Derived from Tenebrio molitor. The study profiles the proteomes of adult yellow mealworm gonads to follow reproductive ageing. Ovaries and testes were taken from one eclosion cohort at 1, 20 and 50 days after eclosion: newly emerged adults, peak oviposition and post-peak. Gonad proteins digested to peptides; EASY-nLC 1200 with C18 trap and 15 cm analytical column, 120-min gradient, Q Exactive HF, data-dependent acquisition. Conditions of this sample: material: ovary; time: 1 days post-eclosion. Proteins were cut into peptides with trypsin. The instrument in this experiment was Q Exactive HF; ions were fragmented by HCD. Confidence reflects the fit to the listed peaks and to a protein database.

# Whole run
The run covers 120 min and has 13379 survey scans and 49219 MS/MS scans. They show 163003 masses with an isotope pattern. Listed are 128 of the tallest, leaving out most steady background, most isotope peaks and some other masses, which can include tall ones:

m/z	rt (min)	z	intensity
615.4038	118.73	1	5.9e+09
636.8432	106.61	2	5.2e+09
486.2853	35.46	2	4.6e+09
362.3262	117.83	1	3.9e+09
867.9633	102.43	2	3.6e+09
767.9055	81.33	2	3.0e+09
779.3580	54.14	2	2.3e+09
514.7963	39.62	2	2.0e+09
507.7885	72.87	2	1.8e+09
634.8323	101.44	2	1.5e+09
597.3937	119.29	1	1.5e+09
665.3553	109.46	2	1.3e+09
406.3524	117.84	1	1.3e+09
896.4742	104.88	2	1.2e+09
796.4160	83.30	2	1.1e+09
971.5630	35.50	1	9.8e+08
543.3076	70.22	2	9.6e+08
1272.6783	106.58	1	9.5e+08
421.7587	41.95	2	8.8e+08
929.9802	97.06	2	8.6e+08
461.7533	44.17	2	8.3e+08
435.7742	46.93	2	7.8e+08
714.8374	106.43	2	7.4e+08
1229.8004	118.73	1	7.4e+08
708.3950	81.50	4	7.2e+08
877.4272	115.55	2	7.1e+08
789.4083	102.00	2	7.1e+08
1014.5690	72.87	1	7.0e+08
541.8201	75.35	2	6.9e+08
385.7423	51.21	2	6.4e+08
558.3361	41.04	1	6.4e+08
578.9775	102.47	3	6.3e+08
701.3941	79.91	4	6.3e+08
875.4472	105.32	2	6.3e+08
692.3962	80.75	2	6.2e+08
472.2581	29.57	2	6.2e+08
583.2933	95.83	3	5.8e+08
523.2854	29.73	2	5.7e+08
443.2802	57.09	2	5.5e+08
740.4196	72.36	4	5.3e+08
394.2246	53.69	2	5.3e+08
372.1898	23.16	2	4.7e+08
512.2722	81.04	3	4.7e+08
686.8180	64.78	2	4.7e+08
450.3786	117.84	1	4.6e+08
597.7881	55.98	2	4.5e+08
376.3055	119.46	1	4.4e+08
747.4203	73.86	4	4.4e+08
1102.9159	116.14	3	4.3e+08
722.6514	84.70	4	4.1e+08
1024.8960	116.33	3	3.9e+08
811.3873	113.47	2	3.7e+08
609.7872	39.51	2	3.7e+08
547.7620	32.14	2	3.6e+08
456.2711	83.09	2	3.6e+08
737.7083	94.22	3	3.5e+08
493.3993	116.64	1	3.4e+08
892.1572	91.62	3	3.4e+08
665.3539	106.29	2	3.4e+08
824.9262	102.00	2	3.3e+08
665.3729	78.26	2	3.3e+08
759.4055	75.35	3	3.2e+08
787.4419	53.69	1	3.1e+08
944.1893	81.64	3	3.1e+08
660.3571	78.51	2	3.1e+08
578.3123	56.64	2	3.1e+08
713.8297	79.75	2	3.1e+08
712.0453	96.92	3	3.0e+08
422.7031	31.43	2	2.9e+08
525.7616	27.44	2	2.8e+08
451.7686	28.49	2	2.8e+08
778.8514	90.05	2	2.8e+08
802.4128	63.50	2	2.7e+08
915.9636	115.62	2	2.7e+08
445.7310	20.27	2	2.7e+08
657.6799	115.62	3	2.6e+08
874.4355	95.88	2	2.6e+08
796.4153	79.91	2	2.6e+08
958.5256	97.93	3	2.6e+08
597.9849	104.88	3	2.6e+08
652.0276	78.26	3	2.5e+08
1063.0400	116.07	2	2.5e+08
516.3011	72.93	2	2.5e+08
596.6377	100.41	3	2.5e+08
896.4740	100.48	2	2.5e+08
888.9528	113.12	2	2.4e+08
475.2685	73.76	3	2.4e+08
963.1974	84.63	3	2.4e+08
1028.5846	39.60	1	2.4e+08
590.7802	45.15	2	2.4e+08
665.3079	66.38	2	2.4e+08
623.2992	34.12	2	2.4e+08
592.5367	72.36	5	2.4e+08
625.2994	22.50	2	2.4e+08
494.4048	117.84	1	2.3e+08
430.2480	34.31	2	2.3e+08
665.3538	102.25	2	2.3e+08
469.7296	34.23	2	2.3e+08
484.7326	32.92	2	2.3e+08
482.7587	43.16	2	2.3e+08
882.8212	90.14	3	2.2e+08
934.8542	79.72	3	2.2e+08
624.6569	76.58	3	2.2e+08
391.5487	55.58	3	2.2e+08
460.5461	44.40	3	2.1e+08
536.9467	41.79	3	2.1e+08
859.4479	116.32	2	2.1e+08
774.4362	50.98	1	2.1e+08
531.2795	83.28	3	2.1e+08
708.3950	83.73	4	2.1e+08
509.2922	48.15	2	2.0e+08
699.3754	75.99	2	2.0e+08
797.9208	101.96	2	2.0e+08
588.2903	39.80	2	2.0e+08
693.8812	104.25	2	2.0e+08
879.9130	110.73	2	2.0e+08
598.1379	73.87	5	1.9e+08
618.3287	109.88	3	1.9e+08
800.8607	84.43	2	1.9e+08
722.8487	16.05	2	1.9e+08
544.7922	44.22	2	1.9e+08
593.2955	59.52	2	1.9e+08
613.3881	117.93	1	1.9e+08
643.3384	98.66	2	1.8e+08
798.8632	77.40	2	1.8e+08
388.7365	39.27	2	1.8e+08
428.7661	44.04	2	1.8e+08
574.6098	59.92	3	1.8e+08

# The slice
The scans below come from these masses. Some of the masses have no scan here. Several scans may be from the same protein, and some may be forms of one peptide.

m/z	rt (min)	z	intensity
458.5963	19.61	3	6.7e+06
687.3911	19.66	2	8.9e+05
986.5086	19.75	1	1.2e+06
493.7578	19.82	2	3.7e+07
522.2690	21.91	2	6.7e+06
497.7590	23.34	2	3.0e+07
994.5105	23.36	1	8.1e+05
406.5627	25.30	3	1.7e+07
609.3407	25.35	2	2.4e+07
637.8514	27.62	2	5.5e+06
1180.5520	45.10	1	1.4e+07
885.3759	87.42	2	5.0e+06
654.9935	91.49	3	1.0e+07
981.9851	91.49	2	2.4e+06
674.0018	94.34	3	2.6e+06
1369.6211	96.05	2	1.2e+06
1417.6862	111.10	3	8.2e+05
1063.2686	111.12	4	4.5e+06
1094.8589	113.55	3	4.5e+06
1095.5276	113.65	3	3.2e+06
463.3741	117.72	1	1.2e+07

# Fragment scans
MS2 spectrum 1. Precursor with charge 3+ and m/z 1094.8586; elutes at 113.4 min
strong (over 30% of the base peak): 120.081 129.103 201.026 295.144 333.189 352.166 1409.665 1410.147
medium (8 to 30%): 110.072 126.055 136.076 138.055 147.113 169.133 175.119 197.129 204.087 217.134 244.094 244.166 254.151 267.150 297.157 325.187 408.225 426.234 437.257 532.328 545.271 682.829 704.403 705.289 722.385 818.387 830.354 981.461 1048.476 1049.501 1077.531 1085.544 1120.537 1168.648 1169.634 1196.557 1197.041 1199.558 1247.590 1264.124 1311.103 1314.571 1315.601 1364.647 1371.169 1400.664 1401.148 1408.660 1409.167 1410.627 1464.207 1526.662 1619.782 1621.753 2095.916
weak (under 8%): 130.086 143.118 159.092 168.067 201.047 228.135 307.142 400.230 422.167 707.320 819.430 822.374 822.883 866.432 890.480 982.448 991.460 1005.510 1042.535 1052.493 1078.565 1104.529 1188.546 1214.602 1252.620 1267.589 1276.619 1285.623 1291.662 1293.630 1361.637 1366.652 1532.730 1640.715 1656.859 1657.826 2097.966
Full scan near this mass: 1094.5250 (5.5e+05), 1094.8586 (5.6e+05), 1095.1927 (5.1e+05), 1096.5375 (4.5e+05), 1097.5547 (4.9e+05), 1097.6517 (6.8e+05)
Leading candidate: FFGLPVGATPAQPTKENPDDFAYLC[Carbamidomethyl]PDGTR isolated at M+1
P(correct): 99%
Not ruled out: none close
Protein: Transferrin-like domain-containing protein (GEV33_008718, A0A8J6LC27)
Explained peaks:
b(3)+	352.166
y(26)++ 13C	1409.665
imm F	120.081
b(2)+	295.144
y(3)+	333.189
a(2)+	267.150
y(26)++	1409.167
y(21)++	1196.557
imm Y	136.076
y(1)+	175.119
y(13)+	1526.662
y(10)+	1199.558
y(18)++	1048.476
y(6)+	705.289
y(5)+	545.271
y(8)+	981.461
PVGA internal	325.187
PAQ internal	297.157
y(7)+	818.387
y(26)-NH3++	1400.664
PVG internal	254.151
PVGAT internal	426.234
y(11)+	1314.571
y(18)+	2095.916
b(26)-H2O++	1408.660
y(24)++	1311.103
y(9)+	1052.493
VGA internal	228.135
y(14)+	1640.715
b(9)+	890.480

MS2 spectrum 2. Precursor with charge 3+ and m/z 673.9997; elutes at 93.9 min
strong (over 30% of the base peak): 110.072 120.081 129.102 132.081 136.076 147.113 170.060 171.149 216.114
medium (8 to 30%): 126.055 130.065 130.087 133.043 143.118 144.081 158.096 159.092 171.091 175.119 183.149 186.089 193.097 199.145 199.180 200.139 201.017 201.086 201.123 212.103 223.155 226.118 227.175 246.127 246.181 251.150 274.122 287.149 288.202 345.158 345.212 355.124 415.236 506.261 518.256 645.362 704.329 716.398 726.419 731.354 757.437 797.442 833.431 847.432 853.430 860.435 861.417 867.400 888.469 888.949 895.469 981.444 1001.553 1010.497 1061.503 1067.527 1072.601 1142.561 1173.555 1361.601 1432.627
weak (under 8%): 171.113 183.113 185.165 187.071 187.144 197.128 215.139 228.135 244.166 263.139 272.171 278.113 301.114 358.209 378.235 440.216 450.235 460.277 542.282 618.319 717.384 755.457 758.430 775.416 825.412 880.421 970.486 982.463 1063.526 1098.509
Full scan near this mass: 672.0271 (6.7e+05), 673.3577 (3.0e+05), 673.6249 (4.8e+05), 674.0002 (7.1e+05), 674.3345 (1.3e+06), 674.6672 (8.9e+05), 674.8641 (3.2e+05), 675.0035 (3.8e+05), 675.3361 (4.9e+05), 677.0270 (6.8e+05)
Leading candidate: [Carbamidomethyl]-WAARPWQGYMANADVVK
P(correct): 90%
Not ruled out: none close
Protein: Transferrin-like domain-containing protein (GEV33_008718, A0A8J6LC27)
Explained peaks:
imm Y	136.076
y(1)-H2O+	129.102
a(1)+	216.114
y(1)+	147.113
y(1)-NH3+	130.087
y(16)++	888.949
y(2)+	246.181
y(7)+	716.398
y(15)++	853.430
imm W	159.092
y(8)+	847.432
y(13)-NH3++	731.354
a(2)+	287.149
y(10)+	1067.527
b(8)+	1010.497
y(6)+	645.362
b(9)+	1173.555
b(4)+	542.282
y(4)+	460.277
y(16)-NH3++	880.421
NAD internal	301.114
b(6)+	825.412

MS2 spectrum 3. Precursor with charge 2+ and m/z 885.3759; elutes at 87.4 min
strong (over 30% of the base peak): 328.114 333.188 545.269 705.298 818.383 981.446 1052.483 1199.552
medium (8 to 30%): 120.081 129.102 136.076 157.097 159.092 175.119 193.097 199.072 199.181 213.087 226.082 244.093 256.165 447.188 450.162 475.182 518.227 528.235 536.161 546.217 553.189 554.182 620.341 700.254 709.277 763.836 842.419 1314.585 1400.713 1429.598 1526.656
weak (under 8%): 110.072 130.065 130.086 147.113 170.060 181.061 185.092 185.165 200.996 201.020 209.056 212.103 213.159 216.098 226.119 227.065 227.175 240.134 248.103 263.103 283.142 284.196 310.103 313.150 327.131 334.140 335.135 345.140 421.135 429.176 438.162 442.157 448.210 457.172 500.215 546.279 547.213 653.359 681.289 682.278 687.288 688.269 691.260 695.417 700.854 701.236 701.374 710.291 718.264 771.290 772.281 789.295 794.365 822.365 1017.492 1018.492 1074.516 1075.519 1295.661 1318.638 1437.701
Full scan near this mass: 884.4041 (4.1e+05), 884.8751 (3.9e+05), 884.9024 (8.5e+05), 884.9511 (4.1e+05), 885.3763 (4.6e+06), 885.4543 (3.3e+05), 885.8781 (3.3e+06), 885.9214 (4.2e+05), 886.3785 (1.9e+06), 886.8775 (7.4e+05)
Leading candidate: ENPDDFAYLC[Carbamidomethyl]PDGTR
P(correct): 99%
Not ruled out: none close
Protein: Transferrin-like domain-containing protein (GEV33_008718, A0A8J6LC27)
Explained peaks:
y(8)+	981.446
PDD internal	328.114
y(6)+	705.298
y(9)+	1052.483
y(7)+	818.383
y(3)+	333.188
y(5)+	545.269
y(10)+	1199.552
b(5)-H2O+	553.189
PD internal	213.087
b(2)-H2O+	226.082
y(13)+	1526.656
y(11)+	1314.585
b(2)+	244.093
PDDF internal	475.182
imm F	120.081
PDDFA internal	546.217
y(1)+	175.119
y(12)+	1429.598
imm Y	136.076
y(9)-NH3++	518.227
b(6)-H2O+	700.254
y(13)++	763.836
y(6)-NH3+	688.269
b(6)-NH3+	701.236
a(2)+	216.098
b(7)-H2O+	771.290
PD-CO internal	185.092
b(7)-NH3+	772.281
NP internal	212.103
DFA internal	334.140
b(6)+	718.264
b(4)-H2O+	438.162
NPD internal	327.131
DF internal	263.103
a(3)+	313.150
NPDD internal	442.157
b(2)-NH3+	227.065
y(6)-H2O+	687.288

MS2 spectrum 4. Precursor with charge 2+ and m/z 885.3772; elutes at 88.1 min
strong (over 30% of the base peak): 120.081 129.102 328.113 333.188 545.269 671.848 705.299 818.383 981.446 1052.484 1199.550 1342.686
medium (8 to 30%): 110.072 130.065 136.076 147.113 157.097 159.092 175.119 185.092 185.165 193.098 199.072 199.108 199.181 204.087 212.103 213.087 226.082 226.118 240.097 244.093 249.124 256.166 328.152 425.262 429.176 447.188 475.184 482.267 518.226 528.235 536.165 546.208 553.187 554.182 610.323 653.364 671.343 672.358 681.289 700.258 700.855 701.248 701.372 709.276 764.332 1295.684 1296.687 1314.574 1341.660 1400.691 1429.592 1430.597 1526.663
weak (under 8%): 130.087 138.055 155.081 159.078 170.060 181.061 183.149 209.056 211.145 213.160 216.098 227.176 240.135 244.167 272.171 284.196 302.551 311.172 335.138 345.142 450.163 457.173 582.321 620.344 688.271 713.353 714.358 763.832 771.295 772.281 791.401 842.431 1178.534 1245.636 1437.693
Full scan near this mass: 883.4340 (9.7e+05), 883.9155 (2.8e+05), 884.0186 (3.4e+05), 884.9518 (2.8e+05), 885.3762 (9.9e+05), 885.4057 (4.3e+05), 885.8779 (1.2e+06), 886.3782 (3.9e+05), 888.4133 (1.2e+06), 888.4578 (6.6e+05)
Same precursor as scan 3. Recurring here: that scan's y(6)+, y(7)+, y(8)+, y(9)+, y(10)+, y(11)+, y(13)+ and y(13)++.
Leading candidate: ENPDDFAYLC[Carbamidomethyl]PDGTR
P(correct): 99%
Not ruled out: none close
Protein: Transferrin-like domain-containing protein (GEV33_008718, A0A8J6LC27)
Explained peaks:
y(8)+	981.446
PDD internal	328.113
y(6)+	705.299
y(9)+	1052.484
y(3)+	333.188
y(7)+	818.383
y(5)+	545.269
y(10)+	1199.550
imm F	120.081
y(1)+	175.119
b(5)-H2O+	553.187
y(11)+	1314.574
b(2)+	244.093
PD internal	213.087
imm Y	136.076
b(2)-H2O+	226.082
PDDF internal	475.184
y(13)+	1526.663
NP internal	212.103
b(6)-H2O+	700.258
b(6)-NH3+	701.248
y(13)++ 13C	764.332
PD-CO internal	185.092
b(7)-H2O+	771.295
a(2)+	216.098
b(7)-NH3+	772.281
y(6)-NH3+	688.271
GT internal	159.078
y(13)++	763.832

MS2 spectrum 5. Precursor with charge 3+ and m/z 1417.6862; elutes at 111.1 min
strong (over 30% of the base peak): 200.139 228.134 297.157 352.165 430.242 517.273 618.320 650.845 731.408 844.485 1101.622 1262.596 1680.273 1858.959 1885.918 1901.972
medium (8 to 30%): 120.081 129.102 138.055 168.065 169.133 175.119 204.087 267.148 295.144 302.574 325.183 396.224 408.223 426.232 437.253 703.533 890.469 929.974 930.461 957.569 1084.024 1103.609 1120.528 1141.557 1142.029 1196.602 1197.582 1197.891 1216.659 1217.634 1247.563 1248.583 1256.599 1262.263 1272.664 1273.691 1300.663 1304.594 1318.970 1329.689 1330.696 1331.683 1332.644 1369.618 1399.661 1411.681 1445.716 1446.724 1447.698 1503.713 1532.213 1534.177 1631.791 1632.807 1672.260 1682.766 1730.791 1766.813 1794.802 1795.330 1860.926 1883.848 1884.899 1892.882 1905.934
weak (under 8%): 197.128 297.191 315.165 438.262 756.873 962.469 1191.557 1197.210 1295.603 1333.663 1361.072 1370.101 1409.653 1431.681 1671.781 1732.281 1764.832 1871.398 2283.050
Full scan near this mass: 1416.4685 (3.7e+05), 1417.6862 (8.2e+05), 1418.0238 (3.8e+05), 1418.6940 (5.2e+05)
Leading candidate: FFGLPVGATPAQPTKENPDDFAYLC[Carbamidomethyl]PDGTRVPVTGTPC[Carbamidomethyl]R isolated at M+2
P(correct): 80%
Not ruled out: FFGLPVGATPAQ[Deamidated]PTKENPDDFAYLC[Carbamidomethyl]PDGTRVPVTGTPC[Carbamidomethyl]R isolated at M+1, 10%
Protein: Transferrin-like domain-containing protein (GEV33_008718, A0A8J6LC27)
Explained peaks (best match):
b(3)+	352.165
y(12)++	650.845
y(30)++	1680.273
PAQ internal	297.157
VGA internal	228.134
y(35)++	1892.882
y(27)++	1532.213
b(2)+	295.144
y(12)+	1300.663
imm F	120.081
y(19)++	1084.024
y(20)++	1141.557
a(2)+	267.148
y(29)++	1631.791
y(1)+	175.119
y(31)++	1730.791
PVGAT internal	426.232
b(9)+	890.469
y(23)++	1304.594
PVGA internal	325.183
y(22)++	1247.563
b(28)++	1503.713
y(37)+++	1318.970
y(14)++	756.873
y(30)-NH3++	1671.781
y(23)-H2O++	1295.603

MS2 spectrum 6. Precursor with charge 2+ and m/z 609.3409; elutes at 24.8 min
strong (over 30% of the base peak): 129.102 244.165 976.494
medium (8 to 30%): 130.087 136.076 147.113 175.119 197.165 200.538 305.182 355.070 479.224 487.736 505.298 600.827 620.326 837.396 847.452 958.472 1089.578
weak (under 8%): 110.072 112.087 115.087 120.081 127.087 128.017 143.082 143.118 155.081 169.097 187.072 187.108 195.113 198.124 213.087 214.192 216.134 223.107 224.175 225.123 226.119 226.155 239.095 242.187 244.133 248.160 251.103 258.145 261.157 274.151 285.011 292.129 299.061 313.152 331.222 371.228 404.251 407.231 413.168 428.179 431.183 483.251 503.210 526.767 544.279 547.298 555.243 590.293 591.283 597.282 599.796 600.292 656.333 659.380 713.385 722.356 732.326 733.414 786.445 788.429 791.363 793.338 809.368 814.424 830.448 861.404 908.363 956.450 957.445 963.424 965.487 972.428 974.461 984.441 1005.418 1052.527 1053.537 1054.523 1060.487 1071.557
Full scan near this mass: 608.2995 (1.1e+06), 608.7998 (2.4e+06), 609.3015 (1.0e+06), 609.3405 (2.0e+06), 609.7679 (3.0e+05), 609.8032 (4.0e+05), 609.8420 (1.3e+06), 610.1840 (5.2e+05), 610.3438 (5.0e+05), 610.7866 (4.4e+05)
Leading candidate: KIENLDTVGTK
P(correct): 99%
Not ruled out: none close
Protein: Transferrin-like domain-containing protein (GEV33_008718, A0A8J6LC27)
Explained peaks:
y(1)-H2O+	129.102
y(9)+	976.494
y(1)+	147.113
y(3)+	305.182
y(10)+	1089.578
y(5)+	505.298
y(8)+	847.452
y(1)-NH3+	130.087
y(6)+	620.326
precursor-NH3++	600.827
b(2)+	242.187
TVG internal	258.145
y(2)+	248.160
y(7)+	733.414
y(4)+	404.251
b(6)+	713.385
b(3)+	371.228
b(7)+	814.424
b(2)-H2O+	224.175
a(2)+	214.192

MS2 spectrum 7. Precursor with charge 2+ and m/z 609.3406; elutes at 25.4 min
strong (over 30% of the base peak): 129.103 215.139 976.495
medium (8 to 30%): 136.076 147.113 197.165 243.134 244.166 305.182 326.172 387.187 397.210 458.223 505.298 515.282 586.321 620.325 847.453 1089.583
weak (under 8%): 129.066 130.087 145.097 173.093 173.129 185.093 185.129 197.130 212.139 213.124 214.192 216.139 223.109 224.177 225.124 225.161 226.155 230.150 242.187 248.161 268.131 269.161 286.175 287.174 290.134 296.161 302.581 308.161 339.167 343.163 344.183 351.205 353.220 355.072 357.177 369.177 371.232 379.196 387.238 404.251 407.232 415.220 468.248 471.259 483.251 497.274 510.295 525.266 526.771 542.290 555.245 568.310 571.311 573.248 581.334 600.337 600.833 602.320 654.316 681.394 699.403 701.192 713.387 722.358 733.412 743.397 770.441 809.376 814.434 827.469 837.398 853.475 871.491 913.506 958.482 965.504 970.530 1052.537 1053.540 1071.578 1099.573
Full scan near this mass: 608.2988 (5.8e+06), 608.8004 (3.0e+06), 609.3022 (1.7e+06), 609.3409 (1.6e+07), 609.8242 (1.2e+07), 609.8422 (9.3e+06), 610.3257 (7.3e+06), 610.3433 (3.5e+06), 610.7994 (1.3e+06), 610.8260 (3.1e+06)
The same precursor as scan 6. Recurring here: that scan's y(3)+, y(4)+, y(5)+, y(6)+, y(7)+, y(8)+, y(9)+ and y(10)+.
Leading candidate: KIENLDTVGTK
P(correct): 99%
Not ruled out: none close
Protein: Transferrin-like domain-containing protein (GEV33_008718, A0A8J6LC27)
Explained peaks:
y(1)-H2O+	129.103
y(9)+	976.495
y(10)+	1089.583
y(1)+	147.113
y(3)+	305.182
y(5)+	505.298
y(8)+	847.453
y(6)+	620.325
y(9)-H2O+	958.482
precursor-NH3++	600.833
y(1)-NH3+	130.087
y(4)+	404.251
y(2)+	248.161
y(7)+	733.412
b(2)+	242.187
precursor-H2O++	600.337
b(6)+	713.387
y(8)-H2O++	415.220
y(2)-H2O+	230.150
y(3)-H2O+	287.174
b(3)+	371.232
b(4)-NH3+	468.248
b(8)+	913.506
b(10)+	1071.578
b(5)-NH3+	581.334
b(7)+	814.434
b(2)-H2O+	224.177
b(2)-NH3+	225.161
IEN internal	357.177
a(2)+	214.192
b(9)+	970.530
b(3)-H2O+	353.220
NLD internal	343.163
IEN-H2O internal	339.167
y(6)-H2O+	602.320

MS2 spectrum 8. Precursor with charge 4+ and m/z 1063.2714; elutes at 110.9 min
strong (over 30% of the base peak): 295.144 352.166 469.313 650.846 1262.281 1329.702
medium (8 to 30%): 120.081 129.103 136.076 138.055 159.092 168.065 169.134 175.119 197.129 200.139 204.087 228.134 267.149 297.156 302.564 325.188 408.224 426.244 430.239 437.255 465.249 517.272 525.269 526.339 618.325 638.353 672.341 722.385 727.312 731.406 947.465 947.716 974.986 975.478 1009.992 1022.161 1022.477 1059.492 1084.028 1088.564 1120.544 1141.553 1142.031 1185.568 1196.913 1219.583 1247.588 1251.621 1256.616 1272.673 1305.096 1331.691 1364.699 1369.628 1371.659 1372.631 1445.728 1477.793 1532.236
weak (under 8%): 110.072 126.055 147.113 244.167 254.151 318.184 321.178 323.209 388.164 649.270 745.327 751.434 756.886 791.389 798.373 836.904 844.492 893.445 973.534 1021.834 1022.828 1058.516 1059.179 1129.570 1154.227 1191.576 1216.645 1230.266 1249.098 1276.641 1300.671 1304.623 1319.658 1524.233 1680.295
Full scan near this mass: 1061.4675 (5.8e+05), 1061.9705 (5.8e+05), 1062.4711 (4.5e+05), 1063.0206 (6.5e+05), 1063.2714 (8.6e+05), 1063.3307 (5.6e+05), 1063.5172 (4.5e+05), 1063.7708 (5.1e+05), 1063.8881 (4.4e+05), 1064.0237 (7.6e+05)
Leading candidate: FFGLPVGATPAQPTKENPDDFAYLC[Carbamidomethyl]PDGTRVPVTGTPC[Carbamidomethyl]R isolated at M+1
P(correct): 90%
Not ruled out: none close
Protein: Transferrin-like domain-containing protein (GEV33_008718, A0A8J6LC27)
Explained peaks:
b(3)+	352.166
y(35)+++	1262.281
y(12)++	650.846
b(2)+	295.144
a(4)+	437.255
a(2)+	267.149
imm F	120.081
y(30)+++	1120.544
y(33)+++	1196.913
y(27)++	1532.236
imm Y	136.076
y(27)+++ 13C	1022.161
y(22)++	1247.588
b(19)-H2O++	975.478
PAQ internal	297.156
y(19)++	1084.028
VGA internal	228.134
PVGA internal	325.188
y(20)++	1141.553
y(1)+	175.119
b(4)+	465.249
y(17)++	974.986
y(12)+	1300.671
y(23)++	1304.623
y(27)+++	1021.834
y(14)++	756.886
precursor-H2O++++	1058.516
y(31)+++	1154.227
y(30)++	1680.295
FGL internal	318.184
PVG internal	254.151
y(15)++	836.904
y(16)++	893.445

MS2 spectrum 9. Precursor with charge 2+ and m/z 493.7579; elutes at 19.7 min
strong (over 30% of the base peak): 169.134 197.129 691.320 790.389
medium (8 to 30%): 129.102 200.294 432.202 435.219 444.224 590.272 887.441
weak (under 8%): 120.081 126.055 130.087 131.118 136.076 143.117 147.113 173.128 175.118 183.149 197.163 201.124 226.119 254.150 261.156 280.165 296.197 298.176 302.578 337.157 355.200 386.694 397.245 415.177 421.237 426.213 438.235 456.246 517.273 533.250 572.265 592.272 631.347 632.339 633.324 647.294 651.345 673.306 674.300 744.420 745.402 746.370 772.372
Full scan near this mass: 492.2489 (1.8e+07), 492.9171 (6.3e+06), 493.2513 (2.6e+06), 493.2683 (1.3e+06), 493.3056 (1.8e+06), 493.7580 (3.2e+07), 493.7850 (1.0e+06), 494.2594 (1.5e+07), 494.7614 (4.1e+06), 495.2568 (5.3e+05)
Leading candidate: VPVTGTPC[Carbamidomethyl]R
P(correct): 99%
Not ruled out: none close
Protein: Transferrin-like domain-containing protein (GEV33_008718, A0A8J6LC27)
Explained peaks:
y(6)+	691.320
a(2)+	169.134
b(2)+	197.129
y(7)+	790.389
y(5)+	590.272
y(8)++	444.224
y(8)-H2O++	435.219
y(8)+	887.441
y(3)+	432.202
PVT internal	298.176
y(3)-NH3+	415.177
y(6)-H2O+	673.306
y(4)+	533.250
y(1)+	175.118
b(3)+	296.197
VT internal	201.124
y(7)-H2O+	772.372
PVT-H2O internal	280.165
y(5)-H2O+	572.265
b(4)+	397.245
y(7)-H2O++	386.694
PVTG internal	355.200
y(6)-H2O++	337.157
PVTGT internal	456.246
VT-CO internal	173.128

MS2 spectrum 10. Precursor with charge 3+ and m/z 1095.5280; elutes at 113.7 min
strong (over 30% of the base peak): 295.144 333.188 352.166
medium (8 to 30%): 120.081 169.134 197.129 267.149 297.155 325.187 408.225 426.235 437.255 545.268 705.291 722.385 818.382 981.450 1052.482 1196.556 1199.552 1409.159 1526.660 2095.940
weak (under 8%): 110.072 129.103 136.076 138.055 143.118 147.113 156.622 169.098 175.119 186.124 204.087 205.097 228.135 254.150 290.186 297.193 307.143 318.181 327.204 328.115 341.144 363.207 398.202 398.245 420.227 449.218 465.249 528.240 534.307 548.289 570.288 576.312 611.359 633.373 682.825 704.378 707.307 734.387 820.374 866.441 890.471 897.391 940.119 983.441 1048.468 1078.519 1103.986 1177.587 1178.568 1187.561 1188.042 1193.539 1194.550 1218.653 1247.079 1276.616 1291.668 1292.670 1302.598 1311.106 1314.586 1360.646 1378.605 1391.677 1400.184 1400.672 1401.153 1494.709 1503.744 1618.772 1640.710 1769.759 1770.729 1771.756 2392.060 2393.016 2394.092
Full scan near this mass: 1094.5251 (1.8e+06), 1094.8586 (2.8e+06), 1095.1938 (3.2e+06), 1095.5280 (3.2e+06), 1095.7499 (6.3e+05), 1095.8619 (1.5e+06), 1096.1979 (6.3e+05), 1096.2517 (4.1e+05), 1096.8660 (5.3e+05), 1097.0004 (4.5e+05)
Leading candidate: FFGLPVGATPAQPTKENPDDFAYLC[Carbamidomethyl]PDGTR isolated at M+3
P(correct): 99%
Not ruled out: none close
Protein: Transferrin-like domain-containing protein (GEV33_008718, A0A8J6LC27)
Explained peaks:
b(3)+	352.166
b(2)+	295.144
y(3)+	333.188
a(2)+	267.149
imm F	120.081
a(4)+	437.255
y(26)++	1409.159
y(21)++	1196.556
y(5)+	545.268
PV-CO internal	169.134
y(10)+	1199.552
y(6)+	705.291
y(8)+	981.450
y(13)+	1526.660
y(7)+	818.382
PVGAT internal	426.235
PAQ internal	297.155
PV internal	197.129
PVGA internal	325.187
y(9)+	1052.482
y(18)+	2095.940
y(11)+	1314.586
y(18)++	1048.468
y(24)++	1311.106
y(1)+	175.119
PVG internal	254.150
FGL internal	318.181
y(14)+	1640.710
b(4)+	465.249
PTK internal	327.204
ENP internal	341.144
imm Y	136.076
y(22)++	1247.079
y(15)+	1769.759
y(21)-NH3++	1188.042
y(19)-NH3++	1103.986
PTKEN internal	570.288
y(25)++	1360.646
b(28)-H2O++	1494.709
PDD internal	328.115
y(24)-NH3++	1302.598
TPAQ internal	398.202
VGA internal	228.135
FG internal	205.097
y(21)-H2O++	1187.561
b(9)+	890.471
y(21)+	2392.060
PA internal	169.098
y(5)-NH3+	528.240

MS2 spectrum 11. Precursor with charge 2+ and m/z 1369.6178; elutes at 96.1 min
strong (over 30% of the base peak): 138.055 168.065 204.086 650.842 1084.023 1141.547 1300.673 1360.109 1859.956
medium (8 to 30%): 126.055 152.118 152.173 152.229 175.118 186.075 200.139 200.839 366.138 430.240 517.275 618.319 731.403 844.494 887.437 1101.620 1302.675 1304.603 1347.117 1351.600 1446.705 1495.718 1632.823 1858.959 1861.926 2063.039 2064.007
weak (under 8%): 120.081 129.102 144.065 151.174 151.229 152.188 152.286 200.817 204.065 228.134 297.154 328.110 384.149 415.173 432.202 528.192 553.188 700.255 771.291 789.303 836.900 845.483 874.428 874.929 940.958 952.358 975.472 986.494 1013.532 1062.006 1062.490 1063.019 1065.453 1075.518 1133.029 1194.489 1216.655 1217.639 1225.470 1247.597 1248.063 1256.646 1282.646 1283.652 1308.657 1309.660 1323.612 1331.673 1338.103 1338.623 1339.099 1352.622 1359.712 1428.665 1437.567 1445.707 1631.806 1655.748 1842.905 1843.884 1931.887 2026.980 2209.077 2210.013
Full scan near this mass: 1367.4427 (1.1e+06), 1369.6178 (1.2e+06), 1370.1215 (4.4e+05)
Leading candidate: ENPDDFAYLC[Carbamidomethyl]PDGTRVPVTGTPC[Carbamidomethyl]R isolated at M+1
P(correct): 99%
Not ruled out: none close
Protein: Transferrin-like domain-containing protein (GEV33_008718, A0A8J6LC27)
Explained peaks:
precursor-H2O++	1360.109
y(19)++	1084.023
y(12)++	650.842
y(20)++	1141.547
y(12)+	1300.673
y(8)+	887.437
y(23)++	1304.603
y(1)+	175.118
y(14)-NH3+	1495.718
imm F	120.081
y(9)+	986.494
y(15)-NH3+	1655.748
b(7)+	789.303
y(3)-NH3+	415.173
b(12)+	1437.567
b(7)-H2O+	771.291
b(8)+	952.358
y(22)++	1247.597
y(3)+	432.202
y(15)++	836.900
y(12)-NH3+	1283.652
y(19)-NH3++	1075.518
y(12)-H2O+	1282.646
b(9)+	1065.453
b(5)-H2O+	553.188
b(6)-H2O+	700.255
b(10)+	1225.470
y(20)-NH3++	1133.029
y(17)-NH3+	1931.887

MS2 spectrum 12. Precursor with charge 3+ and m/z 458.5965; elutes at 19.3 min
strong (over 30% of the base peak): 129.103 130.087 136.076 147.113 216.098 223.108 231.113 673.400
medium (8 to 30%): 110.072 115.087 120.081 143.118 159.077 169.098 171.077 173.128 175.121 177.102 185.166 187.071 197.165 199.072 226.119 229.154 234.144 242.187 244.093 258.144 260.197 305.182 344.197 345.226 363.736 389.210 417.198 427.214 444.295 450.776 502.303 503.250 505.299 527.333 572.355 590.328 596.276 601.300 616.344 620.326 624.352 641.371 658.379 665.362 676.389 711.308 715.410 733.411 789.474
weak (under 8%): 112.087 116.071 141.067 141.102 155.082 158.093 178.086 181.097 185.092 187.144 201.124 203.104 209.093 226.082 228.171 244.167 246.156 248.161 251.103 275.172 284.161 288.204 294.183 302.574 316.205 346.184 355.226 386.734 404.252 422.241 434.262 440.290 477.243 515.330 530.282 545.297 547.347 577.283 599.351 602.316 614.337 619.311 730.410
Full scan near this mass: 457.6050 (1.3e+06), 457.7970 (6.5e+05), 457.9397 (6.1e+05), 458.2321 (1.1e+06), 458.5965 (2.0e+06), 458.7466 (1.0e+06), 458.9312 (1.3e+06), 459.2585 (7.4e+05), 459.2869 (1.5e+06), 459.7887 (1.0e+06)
Relative to scan 6, this peptide measures about 156.10 Da heavier. Recurring here: that scan's y(1)+, y(2)+, y(3)+, y(4)+, y(5)+, y(6)+ and y(7)+. Moved by the same mass: that scan's b(3)+ to 527.333 (b(4)+ here).
Leading candidate: RKIENLDTVGTK
P(correct): 99%
Not ruled out: none close
Protein: Transferrin-like domain-containing protein (GEV33_008718, A0A8J6LC27)
Explained peaks:
y(1)-H2O+	129.103
y(1)+	147.113
y(1)-NH3+	130.087
y(6)+	620.326
y(3)+	305.182
b(5)+	641.371
y(5)+	505.299
b(5)-NH3+	624.352
b(4)+	527.333
y(7)+	733.411
y(2)-NH3++	116.071
y(2)+	248.161
y(6)-H2O+	602.316
y(4)+	404.252
imm R-NH3	112.087
b(11)++	614.337
y(10)++	545.297

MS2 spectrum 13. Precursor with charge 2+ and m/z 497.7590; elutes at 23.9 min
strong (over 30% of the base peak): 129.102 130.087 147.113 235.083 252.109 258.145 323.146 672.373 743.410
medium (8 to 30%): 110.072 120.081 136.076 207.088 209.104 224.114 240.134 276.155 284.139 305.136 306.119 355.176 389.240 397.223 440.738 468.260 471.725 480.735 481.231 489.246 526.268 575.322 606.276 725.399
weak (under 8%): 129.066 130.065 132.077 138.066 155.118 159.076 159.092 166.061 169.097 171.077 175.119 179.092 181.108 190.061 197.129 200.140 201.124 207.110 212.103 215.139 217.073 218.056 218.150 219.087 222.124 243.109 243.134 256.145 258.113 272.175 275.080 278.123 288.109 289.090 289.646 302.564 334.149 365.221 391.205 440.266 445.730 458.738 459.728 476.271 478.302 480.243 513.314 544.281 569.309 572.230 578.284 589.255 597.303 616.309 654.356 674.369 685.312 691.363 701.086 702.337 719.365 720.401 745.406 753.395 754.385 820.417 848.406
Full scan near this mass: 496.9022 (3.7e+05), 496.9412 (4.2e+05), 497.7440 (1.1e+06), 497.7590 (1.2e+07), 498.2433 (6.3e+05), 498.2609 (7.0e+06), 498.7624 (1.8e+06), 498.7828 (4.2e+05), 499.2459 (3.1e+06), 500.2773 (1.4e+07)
Leading candidate: NHAPWLEK
P(correct): 99%
Not ruled out: none close
Protein: Transferrin-like domain-containing protein (GEV33_008718, A0A8J6LC27)
Explained peaks:
b(2)+	252.109
b(2)-NH3+	235.083
y(5)+	672.373
b(3)+	323.146
y(1)-H2O+	129.102
y(1)+	147.113
y(6)+	743.410
y(1)-NH3+	130.087
y(2)-H2O+	258.145
imm H	110.072
PW internal	284.139
b(3)-NH3+	306.119
y(3)+	389.240
y(2)+	276.155
PWL internal	397.223
y(7)++	440.738
b(5)+	606.276
PWLE internal	526.268
HA internal	209.104
precursor-NH3++	489.246
APW internal	355.176
a(2)+	224.114
b(3)-H2O+	305.136
y(4)+	575.322
APWL internal	468.260
y(6)-H2O+	725.399
PW-CO internal	256.145
b(6)+	719.365
imm W	159.092
b(5)-NH3+	589.255
y(5)-H2O+	654.356
LE-CO internal	215.139
HA-CO internal	181.108
LE internal	243.134
a(5)+	578.284
b(6)-NH3+	702.337
a(6)+	691.363
AP internal	169.097
b(7)+	848.406

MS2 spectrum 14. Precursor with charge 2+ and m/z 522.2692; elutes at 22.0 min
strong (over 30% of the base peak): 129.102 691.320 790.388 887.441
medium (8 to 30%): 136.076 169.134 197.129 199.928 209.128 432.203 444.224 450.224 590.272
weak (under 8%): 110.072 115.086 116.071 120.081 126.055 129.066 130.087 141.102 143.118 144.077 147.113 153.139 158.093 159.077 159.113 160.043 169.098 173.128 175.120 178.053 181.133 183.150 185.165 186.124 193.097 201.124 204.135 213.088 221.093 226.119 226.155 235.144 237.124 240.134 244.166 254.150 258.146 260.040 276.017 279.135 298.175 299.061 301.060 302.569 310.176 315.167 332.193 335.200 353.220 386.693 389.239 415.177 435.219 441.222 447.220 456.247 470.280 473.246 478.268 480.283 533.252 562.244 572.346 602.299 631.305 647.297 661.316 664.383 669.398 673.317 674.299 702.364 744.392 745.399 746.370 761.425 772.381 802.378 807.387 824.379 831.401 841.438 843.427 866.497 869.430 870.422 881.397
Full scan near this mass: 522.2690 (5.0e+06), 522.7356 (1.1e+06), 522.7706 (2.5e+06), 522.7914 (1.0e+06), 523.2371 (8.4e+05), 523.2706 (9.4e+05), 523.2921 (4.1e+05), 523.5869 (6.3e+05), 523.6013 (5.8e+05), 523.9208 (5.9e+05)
Relative to scan 9, the neutral mass is about 57.02 Da heavier. Recurring here: that scan's y(1)+, y(3)+, y(4)+, y(5)+, y(6)+, y(7)+, y(8)+ and y(8)++. Moved by the same mass: scan 9's b(2)+ to 254.150, b(3)+ to 353.220.
Leading candidate: [Carbamidomethyl]-VPVTGTPC[Carbamidomethyl]R
P(correct): 85%
Not ruled out: none close
Protein: Transferrin-like domain-containing protein (GEV33_008718, A0A8J6LC27)
Explained peaks:
a(1)+	129.102
y(6)+	691.320
y(8)+	887.441
y(7)+	790.388
PV-CO internal	169.134
PV internal	197.129
y(5)+	590.272
y(8)++	444.224
y(3)+	432.203
y(3)-NH3+	415.177
y(1)+	175.120
b(2)+	254.150
a(2)+	226.155
y(8)-H2O++	435.219
PVT internal	298.175
y(4)+	533.252
VT-CO internal	173.128
y(8)-NH3+	870.422
y(7)-H2O+	772.381
b(3)+	353.220
VTG internal	258.146
y(1)-NH3+	158.093
VT internal	201.124
PVTGT internal	456.247
y(6)-NH3+	674.299
y(7)-H2O++	386.693
TG internal	159.077
VTG-H2O internal	240.134

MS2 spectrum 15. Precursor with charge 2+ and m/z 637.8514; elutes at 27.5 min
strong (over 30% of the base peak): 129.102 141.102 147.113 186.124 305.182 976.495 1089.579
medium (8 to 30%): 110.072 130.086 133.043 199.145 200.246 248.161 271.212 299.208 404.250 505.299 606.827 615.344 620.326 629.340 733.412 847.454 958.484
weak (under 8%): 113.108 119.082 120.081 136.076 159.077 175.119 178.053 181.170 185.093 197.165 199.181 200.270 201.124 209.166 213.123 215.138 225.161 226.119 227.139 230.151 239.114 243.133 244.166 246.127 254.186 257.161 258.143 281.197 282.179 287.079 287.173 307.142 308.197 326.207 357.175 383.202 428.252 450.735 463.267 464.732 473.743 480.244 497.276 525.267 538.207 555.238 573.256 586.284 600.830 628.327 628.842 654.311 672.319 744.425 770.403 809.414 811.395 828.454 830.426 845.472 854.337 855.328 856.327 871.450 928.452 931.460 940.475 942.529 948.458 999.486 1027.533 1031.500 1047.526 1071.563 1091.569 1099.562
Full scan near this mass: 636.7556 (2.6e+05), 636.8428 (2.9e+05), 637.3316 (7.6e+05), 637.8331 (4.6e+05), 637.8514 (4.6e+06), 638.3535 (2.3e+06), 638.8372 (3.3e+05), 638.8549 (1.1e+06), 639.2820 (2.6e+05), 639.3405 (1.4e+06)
Compared with scan 6, the neutral mass is about 57.02 Da heavier. The peaks in common include that scan's y(3)+, y(4)+, y(5)+, y(6)+, y(7)+, y(8)+, y(9)+ and y(10)+. Shifted by that mass: that scan's b(2)+ to 299.208, b(3)+ to 428.252, b(6)+ to 770.403, b(7)+ to 871.450.
Leading candidate: [Carbamidomethyl]-KIENLDTVGTK
P(correct): 90%
Not ruled out: none close
Protein: Transferrin-like domain-containing protein (GEV33_008718, A0A8J6LC27)
Explained peaks:
b(1)+	186.124
y(9)+	976.495
y(10)+	1089.579
y(1)-H2O+	129.102
y(3)+	305.182
y(1)+	147.113
y(5)+	505.299
y(8)+	847.454
y(6)+	620.326
y(9)-H2O+	958.484
a(2)+	271.212
y(1)-NH3+	130.086
y(4)+	404.250
y(2)+	248.161
y(7)+	733.412
precursor-NH3++	629.340
b(2)+	299.208
b(2)-NH3+	282.179
b(6)+	770.403
b(2)-H2O+	281.197
TVG internal	258.143
precursor-H2O++	628.842
b(4)-NH3+	525.267
IEN internal	357.175
IE-CO internal	215.138
y(10)-H2O+	1071.563
b(7)+	871.450
IE internal	243.133
b(3)+	428.252
y(8)-NH3+	830.426
y(2)-H2O+	230.151
GT internal	159.077
y(3)-H2O+	287.173
b(9)+	1027.533
TV internal	201.124

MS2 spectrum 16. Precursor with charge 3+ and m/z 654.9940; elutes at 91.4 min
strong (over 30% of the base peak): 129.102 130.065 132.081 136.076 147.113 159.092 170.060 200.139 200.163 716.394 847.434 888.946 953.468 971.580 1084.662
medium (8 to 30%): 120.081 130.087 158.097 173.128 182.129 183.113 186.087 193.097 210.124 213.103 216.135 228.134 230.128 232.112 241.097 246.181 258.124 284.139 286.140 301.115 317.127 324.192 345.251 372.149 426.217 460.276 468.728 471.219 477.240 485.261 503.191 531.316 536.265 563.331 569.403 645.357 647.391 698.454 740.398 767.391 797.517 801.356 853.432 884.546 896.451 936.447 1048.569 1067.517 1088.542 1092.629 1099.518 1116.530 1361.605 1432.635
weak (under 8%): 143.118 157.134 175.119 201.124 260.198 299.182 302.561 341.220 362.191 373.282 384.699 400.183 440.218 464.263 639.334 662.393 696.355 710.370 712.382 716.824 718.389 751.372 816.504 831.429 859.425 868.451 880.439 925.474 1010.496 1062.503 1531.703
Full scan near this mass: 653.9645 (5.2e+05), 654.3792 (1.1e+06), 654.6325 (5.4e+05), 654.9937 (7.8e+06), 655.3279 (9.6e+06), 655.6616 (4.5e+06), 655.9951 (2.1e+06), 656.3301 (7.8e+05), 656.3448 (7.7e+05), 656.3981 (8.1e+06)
Against scan 2, this peptide measures about 57.02 Da lighter. The peaks in common include that scan's y(2)+, y(4)+, y(6)+, y(7)+, y(8)+, y(10)+, y(15)++ and y(16)++. Shifted by that mass: that scan's b(4)+ to 485.261, b(8)+ to 953.468, b(9)+ to 1116.530.
Leading candidate: WAARPWQGYMANADVVK
P(correct): 99%
Not ruled out: none close
Protein: Transferrin-like domain-containing protein (GEV33_008718, A0A8J6LC27)
Explained peaks:
imm W	159.092
imm Y	136.076
y(1)-H2O+	129.102
y(7)+	716.394
y(1)+	147.113
y(8)+	847.434
y(16)++	888.946
b(8)+	953.468
y(2)+	246.181
y(15)++	853.432
y(1)-NH3+	130.087
y(6)+	645.357
y(10)+	1067.517
a(2)+	230.128
y(3)+	345.251
QG internal	186.087
b(9)+	1116.530
b(2)+	258.124
y(4)+	460.276
ANAD internal	372.149
NAD internal	301.115
a(9)+	1088.542
b(8)-NH3++	468.728
b(8)-NH3+	936.447
PW internal	284.139
b(8)++	477.240
b(9)-NH3+	1099.518
b(4)+	485.261
b(7)+	896.451
MAN internal	317.127
b(14)-NH3++	801.356
y(5)+	531.316
ADV internal	286.140
y(3)++	173.128
NADV internal	400.183
y(16)-NH3++	880.439
b(6)-NH3+	751.372
a(8)+	925.474
b(7)-NH3++	440.218
AAR internal	299.182
b(6)++	384.699
y(9)+	1010.496
a(7)+	868.451

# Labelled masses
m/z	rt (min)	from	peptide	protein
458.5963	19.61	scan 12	RKIENLDTVGTK	Transferrin-like domain-containing protein (A0A8J6LC27)
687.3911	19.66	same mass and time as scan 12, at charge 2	RKIENLDTVGTK	Transferrin-like domain-containing protein (A0A8J6LC27)
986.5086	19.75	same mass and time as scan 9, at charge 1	VPVTGTPC[Carbamidomethyl]R	Transferrin-like domain-containing protein (A0A8J6LC27)
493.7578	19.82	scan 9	VPVTGTPC[Carbamidomethyl]R	Transferrin-like domain-containing protein (A0A8J6LC27)
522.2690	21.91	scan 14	[Carbamidomethyl]-VPVTGTPC[Carbamidomethyl]R	Transferrin-like domain-containing protein (A0A8J6LC27)
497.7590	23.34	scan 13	NHAPWLEK	Transferrin-like domain-containing protein (A0A8J6LC27)
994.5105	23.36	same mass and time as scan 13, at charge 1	NHAPWLEK	Transferrin-like domain-containing protein (A0A8J6LC27)
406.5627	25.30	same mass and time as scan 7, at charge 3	KIENLDTVGTK	Transferrin-like domain-containing protein (A0A8J6LC27)
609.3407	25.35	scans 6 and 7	KIENLDTVGTK	Transferrin-like domain-containing protein (A0A8J6LC27)
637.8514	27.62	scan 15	[Carbamidomethyl]-KIENLDTVGTK	Transferrin-like domain-containing protein (A0A8J6LC27)
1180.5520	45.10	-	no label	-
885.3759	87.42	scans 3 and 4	ENPDDFAYLC[Carbamidomethyl]PDGTR	Transferrin-like domain-containing protein (A0A8J6LC27)
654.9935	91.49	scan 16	WAARPWQGYMANADVVK	Transferrin-like domain-containing protein (A0A8J6LC27)
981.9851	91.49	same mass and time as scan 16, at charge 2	WAARPWQGYMANADVVK	Transferrin-like domain-containing protein (A0A8J6LC27)
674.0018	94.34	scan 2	[Carbamidomethyl]-WAARPWQGYMANADVVK	Transferrin-like domain-containing protein (A0A8J6LC27)
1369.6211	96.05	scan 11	ENPDDFAYLC[Carbamidomethyl]PDGTRVPVTGTPC[Carbamidomethyl]R isolated at M+1	Transferrin-like domain-containing protein (A0A8J6LC27)
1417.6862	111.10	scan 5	FFGLPVGATPAQPTKENPDDFAYLC[Carbamidomethyl]PDGTRVPVTGTPC[Carbamidomethyl]R isolated at M+2 (uncertain)	Transferrin-like domain-containing protein (A0A8J6LC27)
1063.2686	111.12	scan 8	FFGLPVGATPAQPTKENPDDFAYLC[Carbamidomethyl]PDGTRVPVTGTPC[Carbamidomethyl]R isolated at M+1	Transferrin-like domain-containing protein (A0A8J6LC27)
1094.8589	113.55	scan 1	FFGLPVGATPAQPTKENPDDFAYLC[Carbamidomethyl]PDGTR isolated at M+1	Transferrin-like domain-containing protein (A0A8J6LC27)
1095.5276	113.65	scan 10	FFGLPVGATPAQPTKENPDDFAYLC[Carbamidomethyl]PDGTR isolated at M+3	Transferrin-like domain-containing protein (A0A8J6LC27)
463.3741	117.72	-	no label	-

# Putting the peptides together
- Scans 1, 2, 3, 4, 5, 6, 7, 8, 9, 10, 11, 12, 13, 14, 15 and 16: 9 peptides of Transferrin-like domain-containing protein (GEV33_008718, A0A8J6LC27). These scans cover residues 545-600 and 607-626 of its 1012 residues.